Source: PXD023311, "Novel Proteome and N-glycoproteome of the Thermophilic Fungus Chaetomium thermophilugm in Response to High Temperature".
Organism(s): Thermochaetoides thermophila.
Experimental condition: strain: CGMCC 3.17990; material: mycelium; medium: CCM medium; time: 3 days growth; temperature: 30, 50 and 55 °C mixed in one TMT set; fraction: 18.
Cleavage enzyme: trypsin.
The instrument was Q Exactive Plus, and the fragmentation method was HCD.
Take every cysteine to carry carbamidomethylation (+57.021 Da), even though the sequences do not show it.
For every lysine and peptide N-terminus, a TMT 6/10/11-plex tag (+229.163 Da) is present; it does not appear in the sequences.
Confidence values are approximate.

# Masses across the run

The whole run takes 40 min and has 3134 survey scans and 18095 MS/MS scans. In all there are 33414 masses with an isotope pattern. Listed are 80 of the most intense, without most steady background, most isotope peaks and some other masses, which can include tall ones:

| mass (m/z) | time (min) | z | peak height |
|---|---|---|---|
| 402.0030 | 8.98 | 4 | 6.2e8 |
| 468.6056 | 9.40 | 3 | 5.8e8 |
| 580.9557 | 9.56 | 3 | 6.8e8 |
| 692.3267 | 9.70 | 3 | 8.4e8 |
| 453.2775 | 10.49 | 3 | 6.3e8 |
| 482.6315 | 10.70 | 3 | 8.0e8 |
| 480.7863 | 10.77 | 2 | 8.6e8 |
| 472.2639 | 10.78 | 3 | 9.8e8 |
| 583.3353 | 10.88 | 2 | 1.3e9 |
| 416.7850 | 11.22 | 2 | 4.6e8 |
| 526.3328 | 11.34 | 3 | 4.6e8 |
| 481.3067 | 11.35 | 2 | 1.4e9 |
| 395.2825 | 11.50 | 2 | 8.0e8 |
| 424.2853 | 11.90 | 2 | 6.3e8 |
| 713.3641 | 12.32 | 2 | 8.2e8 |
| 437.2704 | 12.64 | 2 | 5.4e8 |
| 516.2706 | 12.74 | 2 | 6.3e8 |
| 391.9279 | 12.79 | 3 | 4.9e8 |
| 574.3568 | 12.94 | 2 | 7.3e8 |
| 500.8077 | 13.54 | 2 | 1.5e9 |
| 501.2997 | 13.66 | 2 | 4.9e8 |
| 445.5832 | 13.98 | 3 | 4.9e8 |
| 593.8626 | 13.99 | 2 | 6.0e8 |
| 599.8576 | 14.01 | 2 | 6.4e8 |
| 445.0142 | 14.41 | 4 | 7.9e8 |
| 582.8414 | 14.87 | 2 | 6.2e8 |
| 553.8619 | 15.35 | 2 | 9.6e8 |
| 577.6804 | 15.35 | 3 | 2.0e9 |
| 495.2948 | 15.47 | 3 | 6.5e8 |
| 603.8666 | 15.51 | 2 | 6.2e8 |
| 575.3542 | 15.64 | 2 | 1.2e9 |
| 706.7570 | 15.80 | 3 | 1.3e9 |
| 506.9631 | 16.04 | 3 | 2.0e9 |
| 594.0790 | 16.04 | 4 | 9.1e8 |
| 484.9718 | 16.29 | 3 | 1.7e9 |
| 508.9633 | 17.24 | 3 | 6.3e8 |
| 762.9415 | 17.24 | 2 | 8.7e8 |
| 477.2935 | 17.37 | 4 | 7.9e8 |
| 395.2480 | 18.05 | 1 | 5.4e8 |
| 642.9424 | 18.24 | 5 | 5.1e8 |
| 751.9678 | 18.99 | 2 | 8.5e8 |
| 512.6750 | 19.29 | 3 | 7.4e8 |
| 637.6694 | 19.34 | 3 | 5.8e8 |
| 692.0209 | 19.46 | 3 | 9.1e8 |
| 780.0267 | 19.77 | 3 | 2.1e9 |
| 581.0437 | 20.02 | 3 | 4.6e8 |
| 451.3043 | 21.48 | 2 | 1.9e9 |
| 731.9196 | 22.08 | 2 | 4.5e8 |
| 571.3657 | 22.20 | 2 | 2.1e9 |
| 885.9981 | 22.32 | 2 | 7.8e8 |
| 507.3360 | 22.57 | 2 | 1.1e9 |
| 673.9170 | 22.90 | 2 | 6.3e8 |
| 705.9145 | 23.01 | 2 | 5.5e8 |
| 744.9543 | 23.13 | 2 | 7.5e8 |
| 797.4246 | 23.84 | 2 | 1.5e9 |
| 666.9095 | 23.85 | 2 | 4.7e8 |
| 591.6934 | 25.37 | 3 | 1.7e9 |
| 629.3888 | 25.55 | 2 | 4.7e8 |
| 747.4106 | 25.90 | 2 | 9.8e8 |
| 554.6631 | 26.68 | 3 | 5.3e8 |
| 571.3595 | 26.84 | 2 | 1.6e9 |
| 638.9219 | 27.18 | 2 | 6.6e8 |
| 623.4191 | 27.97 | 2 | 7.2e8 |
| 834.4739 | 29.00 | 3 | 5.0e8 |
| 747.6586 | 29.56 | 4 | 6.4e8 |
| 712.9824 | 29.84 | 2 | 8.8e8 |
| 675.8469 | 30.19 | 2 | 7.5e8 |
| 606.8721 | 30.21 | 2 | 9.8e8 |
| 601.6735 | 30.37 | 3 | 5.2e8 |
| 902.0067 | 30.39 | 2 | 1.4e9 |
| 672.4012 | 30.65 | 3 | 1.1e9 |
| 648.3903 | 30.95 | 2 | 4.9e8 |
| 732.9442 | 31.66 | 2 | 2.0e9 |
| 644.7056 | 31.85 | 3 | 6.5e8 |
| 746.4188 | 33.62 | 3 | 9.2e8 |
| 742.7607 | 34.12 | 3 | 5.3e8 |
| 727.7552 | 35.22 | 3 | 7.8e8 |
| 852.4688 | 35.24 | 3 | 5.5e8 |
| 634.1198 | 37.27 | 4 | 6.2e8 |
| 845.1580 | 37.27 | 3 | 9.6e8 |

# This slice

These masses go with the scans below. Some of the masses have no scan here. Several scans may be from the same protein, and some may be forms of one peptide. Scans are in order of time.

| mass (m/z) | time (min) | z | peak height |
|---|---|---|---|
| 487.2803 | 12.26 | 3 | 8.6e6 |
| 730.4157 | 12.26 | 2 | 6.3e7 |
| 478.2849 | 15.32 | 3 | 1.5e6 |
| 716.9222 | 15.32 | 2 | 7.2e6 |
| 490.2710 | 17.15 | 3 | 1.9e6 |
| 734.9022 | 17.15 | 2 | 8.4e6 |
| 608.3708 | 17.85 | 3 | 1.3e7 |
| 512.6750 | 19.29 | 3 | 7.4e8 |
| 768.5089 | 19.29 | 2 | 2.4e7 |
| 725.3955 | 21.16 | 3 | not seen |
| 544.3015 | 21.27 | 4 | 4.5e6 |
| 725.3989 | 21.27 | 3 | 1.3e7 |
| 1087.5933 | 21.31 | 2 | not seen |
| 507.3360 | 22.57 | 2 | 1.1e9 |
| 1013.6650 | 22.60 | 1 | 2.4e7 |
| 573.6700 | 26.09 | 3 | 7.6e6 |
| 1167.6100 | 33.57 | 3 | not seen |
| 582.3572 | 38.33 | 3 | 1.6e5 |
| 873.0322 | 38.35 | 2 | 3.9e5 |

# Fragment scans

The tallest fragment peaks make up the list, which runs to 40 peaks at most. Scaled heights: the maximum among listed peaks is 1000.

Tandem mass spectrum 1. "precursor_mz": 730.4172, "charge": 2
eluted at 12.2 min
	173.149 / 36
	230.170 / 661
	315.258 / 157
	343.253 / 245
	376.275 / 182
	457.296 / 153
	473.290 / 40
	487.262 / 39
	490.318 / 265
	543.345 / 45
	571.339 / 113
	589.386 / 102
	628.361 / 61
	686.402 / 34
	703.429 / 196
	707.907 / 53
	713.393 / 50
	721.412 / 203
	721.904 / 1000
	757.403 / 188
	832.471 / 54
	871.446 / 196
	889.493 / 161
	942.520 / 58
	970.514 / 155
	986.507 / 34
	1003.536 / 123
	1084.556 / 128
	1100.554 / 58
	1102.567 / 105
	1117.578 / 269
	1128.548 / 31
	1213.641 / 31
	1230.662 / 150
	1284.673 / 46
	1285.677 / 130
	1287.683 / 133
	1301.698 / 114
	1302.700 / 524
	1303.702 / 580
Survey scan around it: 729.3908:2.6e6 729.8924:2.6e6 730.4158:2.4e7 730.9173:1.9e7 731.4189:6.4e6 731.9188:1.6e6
Rank 1: LNNGENVNK, 99%
Peak identities: cleaved tag 230.170 | a1+ 315.258 | b1+ 343.253 | y1+ 376.275 | b2+ 457.296 | y2-NH3+ 473.290 | y2+ 490.318 | a3+ 543.345 | b3+ 571.339 | y3+ 589.386 | b4+ 628.361 | y4-NH3+ 686.402 | y4+ 703.429 | p-H2O++ 721.412 | p-NH3++ 721.904 | b5+ 757.403 | y5+ 832.471 | b6+ 871.446 | y6+ 889.493 | a7+ 942.520 | b7+ 970.514 | y7-NH3+ 986.507 | y7+ 1003.536 | b8+ 1084.556 | y8-NH3+ 1100.554 | y8+ 1117.578

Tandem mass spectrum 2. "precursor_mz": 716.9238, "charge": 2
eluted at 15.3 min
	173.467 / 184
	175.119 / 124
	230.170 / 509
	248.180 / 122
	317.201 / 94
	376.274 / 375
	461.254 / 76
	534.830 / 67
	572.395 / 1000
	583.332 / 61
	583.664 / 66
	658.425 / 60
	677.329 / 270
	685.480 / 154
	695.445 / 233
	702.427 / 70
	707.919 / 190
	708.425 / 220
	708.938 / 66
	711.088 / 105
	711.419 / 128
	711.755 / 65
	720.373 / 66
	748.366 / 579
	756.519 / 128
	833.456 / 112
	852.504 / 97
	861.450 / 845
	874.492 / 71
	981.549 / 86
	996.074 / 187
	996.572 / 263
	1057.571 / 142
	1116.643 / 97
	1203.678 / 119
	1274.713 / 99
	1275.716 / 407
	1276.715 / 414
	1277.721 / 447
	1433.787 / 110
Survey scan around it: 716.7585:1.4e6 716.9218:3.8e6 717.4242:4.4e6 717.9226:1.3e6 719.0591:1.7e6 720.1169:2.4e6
Rank 1: SGSSQ(deam)ALPVK, 98%
Peak identities: cleaved tag 230.170 | b1+ 317.201 | y1+ 376.274 | b3+ 461.254 | y3+ 572.395 | b5+ 677.329 | y4+ 685.480 | p-H2O++ 707.919 | p-H2O++ M+1 708.425 | a6+ 720.373 | b6+ 748.366 | y5+ 756.519 | a7+ 833.456 | b7+ 861.450 | b9+ 1057.571 | y9+ 1116.643

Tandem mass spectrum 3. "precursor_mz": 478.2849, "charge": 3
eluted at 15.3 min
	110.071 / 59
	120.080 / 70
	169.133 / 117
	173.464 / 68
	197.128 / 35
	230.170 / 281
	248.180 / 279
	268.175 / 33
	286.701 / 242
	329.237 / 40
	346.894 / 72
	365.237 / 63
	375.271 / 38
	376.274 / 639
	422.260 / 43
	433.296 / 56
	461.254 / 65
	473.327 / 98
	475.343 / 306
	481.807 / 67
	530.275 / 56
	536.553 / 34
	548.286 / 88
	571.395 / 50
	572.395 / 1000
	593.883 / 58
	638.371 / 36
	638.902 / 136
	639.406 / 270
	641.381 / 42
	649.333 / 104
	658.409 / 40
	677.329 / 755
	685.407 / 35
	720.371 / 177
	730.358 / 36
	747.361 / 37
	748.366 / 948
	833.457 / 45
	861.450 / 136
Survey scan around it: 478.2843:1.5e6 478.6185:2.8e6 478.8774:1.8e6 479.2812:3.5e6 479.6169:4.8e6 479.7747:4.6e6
The same neutral mass as scan 2, at another charge and at about the same time. The peaks in common include scan 2's b3+, b5+, b6+, b7+, y1+ and y3+.
Rank 1: SGSSQ(deam)ALPVK, 99%
Peak identities: internal-PV-CO 169.133 | internal-PV 197.128 | cleaved tag 230.170 | y3++ 286.701 | y1+ 376.274 | b3+ 461.254 | y2+ 475.343 | b4-H2O+ 530.275 | b4+ 548.286 | y3+ 572.395 | a5+ 649.333 | b5+ 677.329 | a6+ 720.371 | b6-H2O+ 730.358 | b6+ 748.366 | a7+ 833.457 | b7+ 861.450

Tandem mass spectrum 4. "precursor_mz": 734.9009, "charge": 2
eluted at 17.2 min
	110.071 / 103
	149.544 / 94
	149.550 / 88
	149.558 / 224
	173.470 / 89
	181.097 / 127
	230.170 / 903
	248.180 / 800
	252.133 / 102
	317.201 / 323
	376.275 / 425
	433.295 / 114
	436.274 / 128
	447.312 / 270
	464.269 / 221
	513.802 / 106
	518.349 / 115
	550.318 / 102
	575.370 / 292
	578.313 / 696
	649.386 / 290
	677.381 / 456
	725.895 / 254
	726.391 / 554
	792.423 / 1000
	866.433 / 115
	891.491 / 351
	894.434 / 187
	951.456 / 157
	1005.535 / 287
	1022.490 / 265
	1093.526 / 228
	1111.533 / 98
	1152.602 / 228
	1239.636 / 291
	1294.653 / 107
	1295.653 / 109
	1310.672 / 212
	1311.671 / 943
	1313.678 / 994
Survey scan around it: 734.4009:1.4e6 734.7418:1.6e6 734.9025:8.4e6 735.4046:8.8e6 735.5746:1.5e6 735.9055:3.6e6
Rank 1: SFNVGCGAAK, 99%
Peak identities: cleaved tag 230.170 | b1+ 317.201 | y1+ 376.275 | a2+ 436.274 | y2+ 447.312 | b2+ 464.269 | y3+ 518.349 | a3+ 550.318 | y4+ 575.370 | b3+ 578.313 | a4+ 649.386 | b4+ 677.381 | p-H2O++ 725.895 | p-NH3++ 726.391 | y6+ 792.423 | a6+ 866.433 | y7+ 891.491 | b6+ 894.434 | b7+ 951.456 | y8+ 1005.535 | b8+ 1022.490 | b9+ 1093.526 | y9+ 1152.602

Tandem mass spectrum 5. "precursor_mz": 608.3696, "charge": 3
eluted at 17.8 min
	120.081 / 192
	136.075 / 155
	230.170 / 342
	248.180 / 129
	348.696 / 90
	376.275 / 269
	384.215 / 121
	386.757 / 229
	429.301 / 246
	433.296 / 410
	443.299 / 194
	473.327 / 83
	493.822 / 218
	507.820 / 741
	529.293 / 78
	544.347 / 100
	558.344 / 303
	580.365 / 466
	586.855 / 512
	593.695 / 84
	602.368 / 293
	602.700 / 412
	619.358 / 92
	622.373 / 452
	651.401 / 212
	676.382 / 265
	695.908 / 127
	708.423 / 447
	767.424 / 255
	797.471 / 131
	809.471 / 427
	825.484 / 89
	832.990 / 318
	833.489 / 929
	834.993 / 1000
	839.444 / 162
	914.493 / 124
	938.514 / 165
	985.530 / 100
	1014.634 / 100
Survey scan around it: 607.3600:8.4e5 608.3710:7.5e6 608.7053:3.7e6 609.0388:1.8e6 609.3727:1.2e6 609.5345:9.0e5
Rank 1: KANLETGAFGK, 99%
Peak identities: Imm-F 120.081 | cleaved tag 230.170 | y1+ 376.275 | b3++ 386.757 | y2+ 433.296 | b4++ 443.299 | b5++ 507.820 | b6++ 558.344 | y3+ 580.365 | b7++ 586.855 | p-H2O+++ 602.368 | p-NH3+++ 602.700 | b8++ 622.373 | y4+ 651.401 | b9++ 695.908 | y5+ 708.423 | y6+ 809.471 | y7+ 938.514 | b5+ 1014.634
Probable co-eluting peptide: HIDTAFAYGNEK, 3+, precursor 608.66. Ions: y3+ 619.358 | y4+ 676.382 | b5+ 767.424 | y5+ 839.444 | b6+ 914.493 | b7+ 985.530

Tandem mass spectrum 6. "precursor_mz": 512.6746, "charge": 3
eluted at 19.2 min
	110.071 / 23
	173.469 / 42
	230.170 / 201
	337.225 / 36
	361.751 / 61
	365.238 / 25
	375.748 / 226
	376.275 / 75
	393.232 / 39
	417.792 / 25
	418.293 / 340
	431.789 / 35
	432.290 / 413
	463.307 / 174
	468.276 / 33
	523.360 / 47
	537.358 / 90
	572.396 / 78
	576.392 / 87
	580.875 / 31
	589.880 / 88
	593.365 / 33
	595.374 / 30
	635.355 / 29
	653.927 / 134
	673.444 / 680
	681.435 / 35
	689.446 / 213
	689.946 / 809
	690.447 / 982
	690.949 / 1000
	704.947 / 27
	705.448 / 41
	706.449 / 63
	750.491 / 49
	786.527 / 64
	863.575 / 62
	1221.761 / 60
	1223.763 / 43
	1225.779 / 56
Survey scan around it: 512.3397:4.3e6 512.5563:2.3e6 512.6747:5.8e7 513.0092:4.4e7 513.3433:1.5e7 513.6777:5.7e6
Rank 1: YKIPLSK, 99%
Peak identities: cleaved tag 230.170 | y4++ 337.225 | a1+ 365.238 | b2++ 375.748 | y1+ 376.275 | b1+ 393.232 | b3++ 432.290 | y2+ 463.307 | b5++ 537.358 | y6++ 572.396 | y3+ 576.392 | b6++ 580.875 | y4+ 673.444 | b2+ 750.491 | y5+ 786.527 | b3+ 863.575

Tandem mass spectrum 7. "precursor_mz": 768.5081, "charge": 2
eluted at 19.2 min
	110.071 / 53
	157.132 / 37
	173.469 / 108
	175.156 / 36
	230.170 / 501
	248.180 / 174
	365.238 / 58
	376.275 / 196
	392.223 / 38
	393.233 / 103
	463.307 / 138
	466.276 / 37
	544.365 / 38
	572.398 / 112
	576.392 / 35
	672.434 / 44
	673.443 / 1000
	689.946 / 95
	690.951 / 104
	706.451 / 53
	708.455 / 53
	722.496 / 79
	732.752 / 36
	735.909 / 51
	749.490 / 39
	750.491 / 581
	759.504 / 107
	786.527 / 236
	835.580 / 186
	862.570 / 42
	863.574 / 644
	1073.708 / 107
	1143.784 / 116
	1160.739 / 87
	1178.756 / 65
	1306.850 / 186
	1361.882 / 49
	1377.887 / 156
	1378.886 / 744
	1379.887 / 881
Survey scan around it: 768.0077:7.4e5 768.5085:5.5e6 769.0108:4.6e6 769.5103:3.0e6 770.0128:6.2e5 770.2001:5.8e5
Same neutral mass as scan 6, in a different charge state and at about the same time. The peaks in common include scan 6's b2+, b3+, y1+, y2+, y3+, y4+, y5+ and y6++.
Rank 1: YKIPLSK, 99%
Peak identities: cleaved tag 230.170 | a1+ 365.238 | y1+ 376.275 | b1+ 393.233 | y2+ 463.307 | y6++ 572.398 | y3+ 576.392 | y4+ 673.443 | a2+ 722.496 | b2+ 750.491 | p-H2O++ 759.504 | y5+ 786.527 | a3+ 835.580 | b3+ 863.574 | b5+ 1073.708 | y6+ 1143.784 | b6+ 1160.739

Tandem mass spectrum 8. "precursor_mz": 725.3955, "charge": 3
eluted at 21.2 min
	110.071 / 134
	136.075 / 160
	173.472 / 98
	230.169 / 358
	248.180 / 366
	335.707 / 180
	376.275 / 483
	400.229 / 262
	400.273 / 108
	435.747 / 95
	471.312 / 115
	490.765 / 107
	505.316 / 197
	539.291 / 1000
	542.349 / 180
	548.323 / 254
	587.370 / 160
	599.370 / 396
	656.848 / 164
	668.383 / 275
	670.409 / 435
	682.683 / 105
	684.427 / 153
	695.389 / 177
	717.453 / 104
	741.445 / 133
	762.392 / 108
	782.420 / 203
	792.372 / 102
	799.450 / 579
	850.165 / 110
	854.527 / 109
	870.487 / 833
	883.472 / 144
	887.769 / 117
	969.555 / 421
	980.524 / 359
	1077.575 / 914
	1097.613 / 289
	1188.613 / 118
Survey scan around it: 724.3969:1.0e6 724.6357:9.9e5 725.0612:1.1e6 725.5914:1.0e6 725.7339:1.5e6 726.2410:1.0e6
Rank 1: AVAAGAEAVQPPTSFGDK, 99%
Peak identities: cleaved tag 230.169 | y1+ 376.275 | b2+ 400.273 | b3+ 471.312 | y7++ 490.765 | y8++ 539.291 | b4+ 542.349 | y3+ 548.323 | b5+ 599.370 | b6+ 670.409 | y4+ 695.389 | y5+ 782.420 | b7+ 799.450 | b8+ 870.487 | y6+ 883.472 | b9+ 969.555 | y7+ 980.524 | y8+ 1077.575 | b10+ 1097.613 | y9-NH3+ 1188.613

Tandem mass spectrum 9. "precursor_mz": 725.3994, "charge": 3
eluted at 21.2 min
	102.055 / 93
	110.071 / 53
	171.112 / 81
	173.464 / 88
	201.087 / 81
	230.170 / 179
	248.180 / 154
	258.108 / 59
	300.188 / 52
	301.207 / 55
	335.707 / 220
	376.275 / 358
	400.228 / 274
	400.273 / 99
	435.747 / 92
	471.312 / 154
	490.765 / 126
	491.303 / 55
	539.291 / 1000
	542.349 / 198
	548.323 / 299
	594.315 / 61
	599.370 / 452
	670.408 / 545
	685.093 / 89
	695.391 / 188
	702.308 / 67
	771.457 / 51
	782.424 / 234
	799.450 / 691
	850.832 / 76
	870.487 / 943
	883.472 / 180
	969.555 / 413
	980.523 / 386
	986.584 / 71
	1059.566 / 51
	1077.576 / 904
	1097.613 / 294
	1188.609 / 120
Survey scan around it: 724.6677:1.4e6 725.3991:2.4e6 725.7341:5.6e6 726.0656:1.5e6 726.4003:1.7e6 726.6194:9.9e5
Same precursor as scan 8 and at about the same time. The peaks in common include scan 8's y3+, y4+, y5+, y6+, y7+, y7++, y8+ and y8++.
Rank 1: AVAAGAEAVQPPTSFGDK, 99%
Peak identities: Imm-E 102.055 | internal-VA 171.112 | internal-AE 201.087 | cleaved tag 230.170 | internal-GAE 258.108 | b1+ 301.207 | y1+ 376.275 | b2+ 400.273 | b3+ 471.312 | y7++ 490.765 | y2+ 491.303 | y8++ 539.291 | b4+ 542.349 | y3+ 548.323 | y9-H2O++ 594.315 | b5+ 599.370 | b6+ 670.408 | y4+ 695.391 | a7+ 771.457 | y5+ 782.424 | b7+ 799.450 | b8+ 870.487 | y6+ 883.472 | b9+ 969.555 | y7+ 980.523 | y8-H2O+ 1059.566 | y8+ 1077.576 | b10+ 1097.613 | y9-NH3+ 1188.609

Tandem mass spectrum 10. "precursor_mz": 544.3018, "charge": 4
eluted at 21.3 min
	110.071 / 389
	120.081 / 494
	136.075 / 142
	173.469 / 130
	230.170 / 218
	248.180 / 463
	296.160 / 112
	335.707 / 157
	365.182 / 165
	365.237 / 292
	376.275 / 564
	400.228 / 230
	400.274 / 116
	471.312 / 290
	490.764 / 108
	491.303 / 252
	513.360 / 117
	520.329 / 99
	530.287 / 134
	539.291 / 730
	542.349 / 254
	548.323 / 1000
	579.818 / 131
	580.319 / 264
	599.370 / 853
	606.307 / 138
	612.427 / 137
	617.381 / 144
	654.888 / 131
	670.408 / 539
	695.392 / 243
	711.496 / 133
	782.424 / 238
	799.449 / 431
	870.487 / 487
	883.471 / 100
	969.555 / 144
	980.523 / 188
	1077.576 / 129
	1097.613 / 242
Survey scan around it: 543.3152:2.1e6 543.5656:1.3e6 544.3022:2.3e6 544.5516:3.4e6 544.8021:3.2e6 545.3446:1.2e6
Same neutral mass as scan 9, in a different charge state and at about the same time. Shared peaks include scan 9's y3+, y4+, y5+, y6+, y7+, y7++, y8+ and y8++.
Rank 1: AVAAGAEAVQPPTSFGDK, 99%
Peak identities: Imm-F 120.081 | cleaved tag 230.170 | internal-PPT 296.160 | y1+ 376.275 | b2+ 400.274 | b3+ 471.312 | y7++ 490.764 | y2+ 491.303 | y8-H2O++ 530.287 | y8++ 539.291 | b4+ 542.349 | y3+ 548.323 | b5+ 599.370 | b6+ 670.408 | y4+ 695.392 | y5+ 782.424 | b7+ 799.449 | b8+ 870.487 | y6+ 883.471 | b9+ 969.555 | y7+ 980.523 | y8+ 1077.576 | b10+ 1097.613

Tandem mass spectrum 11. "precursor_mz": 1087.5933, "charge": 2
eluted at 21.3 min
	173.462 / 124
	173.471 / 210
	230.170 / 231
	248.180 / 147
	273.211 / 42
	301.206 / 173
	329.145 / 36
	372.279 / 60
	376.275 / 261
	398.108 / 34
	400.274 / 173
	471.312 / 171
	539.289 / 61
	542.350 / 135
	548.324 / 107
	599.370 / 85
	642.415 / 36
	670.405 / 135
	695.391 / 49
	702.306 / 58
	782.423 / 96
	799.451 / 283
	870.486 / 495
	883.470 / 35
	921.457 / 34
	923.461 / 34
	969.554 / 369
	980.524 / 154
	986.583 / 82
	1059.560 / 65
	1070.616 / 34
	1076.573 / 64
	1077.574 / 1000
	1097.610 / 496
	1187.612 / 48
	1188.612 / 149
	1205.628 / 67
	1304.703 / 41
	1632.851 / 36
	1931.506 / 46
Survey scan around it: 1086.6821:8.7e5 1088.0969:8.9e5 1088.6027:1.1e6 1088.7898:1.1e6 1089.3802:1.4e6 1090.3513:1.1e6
Same neutral mass as scan 9, at another charge and at about the same time. Shared peaks include scan 9's b10+, y1+, y3+, y4+, y5+, y6+, y7+ and y8+.
Rank 1: AVAAGAEAVQPPTSFGDK, 99%
Peak identities: cleaved tag 230.170 | a1+ 273.211 | b1+ 301.206 | internal-AGAE 329.145 | a2+ 372.279 | y1+ 376.275 | b2+ 400.274 | b3+ 471.312 | b4+ 542.350 | y3+ 548.324 | b5+ 599.370 | a6+ 642.415 | b6+ 670.405 | y4+ 695.391 | y5+ 782.423 | b7+ 799.451 | b8+ 870.486 | y6+ 883.470 | b9+ 969.554 | y7+ 980.524 | y8-H2O+ 1059.560 | y8+ 1077.574 | b10+ 1097.610 | y9-H2O+ 1187.612 | y9-NH3+ 1188.612 | y9+ 1205.628 | y10+ 1304.703 | y14+ 1632.851

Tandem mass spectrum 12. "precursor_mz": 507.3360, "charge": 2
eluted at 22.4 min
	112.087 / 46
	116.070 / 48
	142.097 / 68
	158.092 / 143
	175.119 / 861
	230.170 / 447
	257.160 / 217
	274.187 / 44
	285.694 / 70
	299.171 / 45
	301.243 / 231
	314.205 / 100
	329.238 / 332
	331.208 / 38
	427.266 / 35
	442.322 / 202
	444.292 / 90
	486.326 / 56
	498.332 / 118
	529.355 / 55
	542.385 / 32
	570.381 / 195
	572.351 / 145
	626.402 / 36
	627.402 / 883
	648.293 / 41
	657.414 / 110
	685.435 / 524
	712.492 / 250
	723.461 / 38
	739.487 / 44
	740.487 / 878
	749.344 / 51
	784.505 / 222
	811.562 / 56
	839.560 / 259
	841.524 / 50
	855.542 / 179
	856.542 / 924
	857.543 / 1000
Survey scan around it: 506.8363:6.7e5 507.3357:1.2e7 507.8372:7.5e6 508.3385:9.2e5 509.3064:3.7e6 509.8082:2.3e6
Rank 1: VLQGLVR, 99%
Peak identities: Imm-R-NH3 112.087 | y1-NH3+ 158.092 | y1+ 175.119 | cleaved tag 230.170 | y2-NH3+ 257.160 | y2+ 274.187 | internal-LQG 299.171 | a1+ 301.243 | b1+ 329.238 | y4-NH3+ 427.266 | b2+ 442.322 | y4+ 444.292 | p-H2O++ 498.332 | a3+ 542.385 | b3+ 570.381 | y5+ 572.351 | b4+ 627.402 | y6+ 685.435 | a5+ 712.492 | b5-NH3+ 723.461 | b5+ 740.487 | a6+ 811.562 | b6+ 839.560

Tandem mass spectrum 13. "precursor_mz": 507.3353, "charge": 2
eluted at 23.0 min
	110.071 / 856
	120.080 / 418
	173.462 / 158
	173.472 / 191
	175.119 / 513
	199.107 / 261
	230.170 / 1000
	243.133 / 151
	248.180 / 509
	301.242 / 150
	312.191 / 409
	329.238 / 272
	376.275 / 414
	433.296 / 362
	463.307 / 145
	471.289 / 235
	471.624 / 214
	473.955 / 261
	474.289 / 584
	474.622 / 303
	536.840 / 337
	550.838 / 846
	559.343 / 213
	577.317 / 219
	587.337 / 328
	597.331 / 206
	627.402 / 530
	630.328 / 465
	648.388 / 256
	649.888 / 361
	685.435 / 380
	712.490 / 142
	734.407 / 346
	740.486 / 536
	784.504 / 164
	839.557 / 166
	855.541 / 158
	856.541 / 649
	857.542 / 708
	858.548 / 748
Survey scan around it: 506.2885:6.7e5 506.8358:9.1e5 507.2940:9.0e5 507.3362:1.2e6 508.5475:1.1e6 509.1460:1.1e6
The same precursor as scan 12. The peaks in common include scan 12's b1+, b4+, b5+, b6+, y1+ and y6+.
Rank 1: VLQGLVR, 95%
Peak identities: y1+ 175.119 | cleaved tag 230.170 | a1+ 301.242 | b1+ 329.238 | b4+ 627.402 | y6+ 685.435 | a5+ 712.490 | b5+ 740.486 | b6+ 839.557

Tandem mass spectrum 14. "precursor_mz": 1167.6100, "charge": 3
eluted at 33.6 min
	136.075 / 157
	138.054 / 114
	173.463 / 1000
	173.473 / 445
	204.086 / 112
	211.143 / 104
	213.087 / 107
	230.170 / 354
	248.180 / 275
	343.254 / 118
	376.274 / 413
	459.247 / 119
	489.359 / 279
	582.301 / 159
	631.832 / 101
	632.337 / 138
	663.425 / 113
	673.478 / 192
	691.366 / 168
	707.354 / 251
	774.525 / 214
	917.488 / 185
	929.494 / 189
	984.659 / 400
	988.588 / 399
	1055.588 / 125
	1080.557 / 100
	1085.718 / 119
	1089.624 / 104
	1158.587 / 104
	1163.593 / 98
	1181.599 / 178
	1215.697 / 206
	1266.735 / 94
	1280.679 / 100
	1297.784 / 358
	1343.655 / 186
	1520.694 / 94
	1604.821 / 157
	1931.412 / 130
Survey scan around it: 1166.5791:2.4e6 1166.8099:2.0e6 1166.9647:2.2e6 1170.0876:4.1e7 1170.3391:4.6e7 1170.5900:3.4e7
Rank 1: YGEQPLYTVTTTLLSPDDSTTPIDTVSK, 90%
Peak identities: Imm-Y 136.075 | cleaved tag 230.170 | y1+ 376.274 | y4+ 663.425 | b4+ 707.354 | b6+ 917.488 | y7+ 988.588 | b7+ 1080.557 | y8+ 1089.624 | b8-H2O+ 1163.593 | b8+ 1181.599 | b9+ 1280.679 | y13+ 1604.821

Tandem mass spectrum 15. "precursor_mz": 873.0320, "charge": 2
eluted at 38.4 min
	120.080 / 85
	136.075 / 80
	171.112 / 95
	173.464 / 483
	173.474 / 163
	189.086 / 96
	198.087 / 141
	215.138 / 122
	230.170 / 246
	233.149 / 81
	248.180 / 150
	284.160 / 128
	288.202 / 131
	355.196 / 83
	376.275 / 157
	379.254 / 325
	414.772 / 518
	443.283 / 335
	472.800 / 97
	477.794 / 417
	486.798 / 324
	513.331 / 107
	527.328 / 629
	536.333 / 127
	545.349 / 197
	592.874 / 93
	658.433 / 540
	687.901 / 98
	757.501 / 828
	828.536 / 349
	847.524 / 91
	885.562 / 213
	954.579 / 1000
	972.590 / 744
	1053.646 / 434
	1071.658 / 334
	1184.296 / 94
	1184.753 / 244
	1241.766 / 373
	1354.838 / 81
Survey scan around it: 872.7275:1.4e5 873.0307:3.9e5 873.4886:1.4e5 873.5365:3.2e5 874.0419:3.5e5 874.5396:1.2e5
Rank 1: TTLLVAGSVIGLASTL, 99%
Peak identities: internal-VA 171.112 | internal-ST 189.086 | y2-H2O+ 215.138 | cleaved tag 230.170 | y2+ 233.149 | b3+ 545.349 | b4+ 658.433 | b5+ 757.501 | b6+ 828.536 | b7+ 885.562 | b8-H2O+ 954.579 | b8+ 972.590 | b9-H2O+ 1053.646 | b9+ 1071.658 | b10+ 1184.753 | b11+ 1241.766 | b12+ 1354.838

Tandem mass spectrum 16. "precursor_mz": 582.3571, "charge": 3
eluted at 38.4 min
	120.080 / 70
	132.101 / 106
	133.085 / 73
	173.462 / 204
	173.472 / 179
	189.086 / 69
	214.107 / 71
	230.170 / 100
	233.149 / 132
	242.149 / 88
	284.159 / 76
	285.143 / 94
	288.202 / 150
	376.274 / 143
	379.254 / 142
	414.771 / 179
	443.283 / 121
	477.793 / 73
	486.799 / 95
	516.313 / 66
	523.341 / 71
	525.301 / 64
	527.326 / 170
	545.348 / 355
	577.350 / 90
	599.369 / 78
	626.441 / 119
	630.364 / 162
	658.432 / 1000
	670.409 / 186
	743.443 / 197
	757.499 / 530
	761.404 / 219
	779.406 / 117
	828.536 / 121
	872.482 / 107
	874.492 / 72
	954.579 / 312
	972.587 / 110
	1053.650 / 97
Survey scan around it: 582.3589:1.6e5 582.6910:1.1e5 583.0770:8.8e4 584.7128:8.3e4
Same neutral mass as scan 15, in a different charge state and at about the same time. Shared peaks include that scan's b3+, b4+, b5+, b6+, b8+ and y2+.
Rank 1: TTLLVAGSVIGLASTL, 90%
Peak identities: y1+ 132.101 | internal-ST 189.086 | cleaved tag 230.170 | y2+ 233.149 | internal-GLA 242.149 | b3+ 545.348 | b4+ 658.432 | b5+ 757.499 | b6+ 828.536 | b8-H2O+ 954.579 | b8+ 972.587 | b9-H2O+ 1053.650

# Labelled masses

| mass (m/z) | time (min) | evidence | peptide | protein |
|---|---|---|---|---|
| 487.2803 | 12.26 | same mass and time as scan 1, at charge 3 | LNNGENVNK | SH3b domain-containing protein (G0RZV2) |
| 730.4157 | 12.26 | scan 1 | LNNGENVNK | SH3b domain-containing protein (G0RZV2) |
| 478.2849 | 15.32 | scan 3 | SGSSQ(deam)ALPVK | SH3b domain-containing protein (G0RZV2) |
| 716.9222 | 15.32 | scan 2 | SGSSQ(deam)ALPVK | SH3b domain-containing protein (G0RZV2) |
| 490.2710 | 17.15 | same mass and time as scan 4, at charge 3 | SFNVGCGAAK | SH3b domain-containing protein (G0RZV2) |
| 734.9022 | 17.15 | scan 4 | SFNVGCGAAK | SH3b domain-containing protein (G0RZV2) |
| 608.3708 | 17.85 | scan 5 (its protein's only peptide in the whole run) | KANLETGAFGK | NUP53 (rests on one peptide) |
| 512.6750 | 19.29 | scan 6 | YKIPLSK | SH3b domain-containing protein (G0RZV2) |
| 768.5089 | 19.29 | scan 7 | YKIPLSK | SH3b domain-containing protein (G0RZV2) |
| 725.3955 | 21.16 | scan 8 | AVAAGAEAVQPPTSFGDK | 4-hydroxyphenylpyruvate dioxygenase (G0RZE7) |
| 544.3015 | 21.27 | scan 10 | AVAAGAEAVQPPTSFGDK | 4-hydroxyphenylpyruvate dioxygenase (G0RZE7) |
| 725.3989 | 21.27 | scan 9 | AVAAGAEAVQPPTSFGDK | 4-hydroxyphenylpyruvate dioxygenase (G0RZE7) |
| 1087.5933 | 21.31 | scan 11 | AVAAGAEAVQPPTSFGDK | 4-hydroxyphenylpyruvate dioxygenase (G0RZE7) |
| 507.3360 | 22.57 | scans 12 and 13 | VLQGLVR | SH3b domain-containing protein (G0RZV2) |
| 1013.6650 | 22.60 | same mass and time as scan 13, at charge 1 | VLQGLVR | SH3b domain-containing protein (G0RZV2) |
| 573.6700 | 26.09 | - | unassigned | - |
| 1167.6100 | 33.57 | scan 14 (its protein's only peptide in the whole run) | YGEQPLYTVTTTLLSPDDSTTPIDTVSK | Beta-mannosidase B (G0SHY9) (rests on one peptide) |
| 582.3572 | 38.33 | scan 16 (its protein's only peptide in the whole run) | TTLLVAGSVIGLASTL | DUF1772 domain-containing protein (G0SC64) (rests on one peptide) |
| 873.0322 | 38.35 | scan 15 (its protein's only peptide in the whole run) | TTLLVAGSVIGLASTL | DUF1772 domain-containing protein (G0SC64) (rests on one peptide) |

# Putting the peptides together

- Scans 1, 2, 3, 4, 6, 7, 12 and 13: 5 peptides of SH3b domain-containing protein (CTHT_0004310, G0RZV2, Chaetomium thermophilum). These scans cover residues 148-154, 194-203, 211-219, 235-241 and 253-262 of its 263 residues.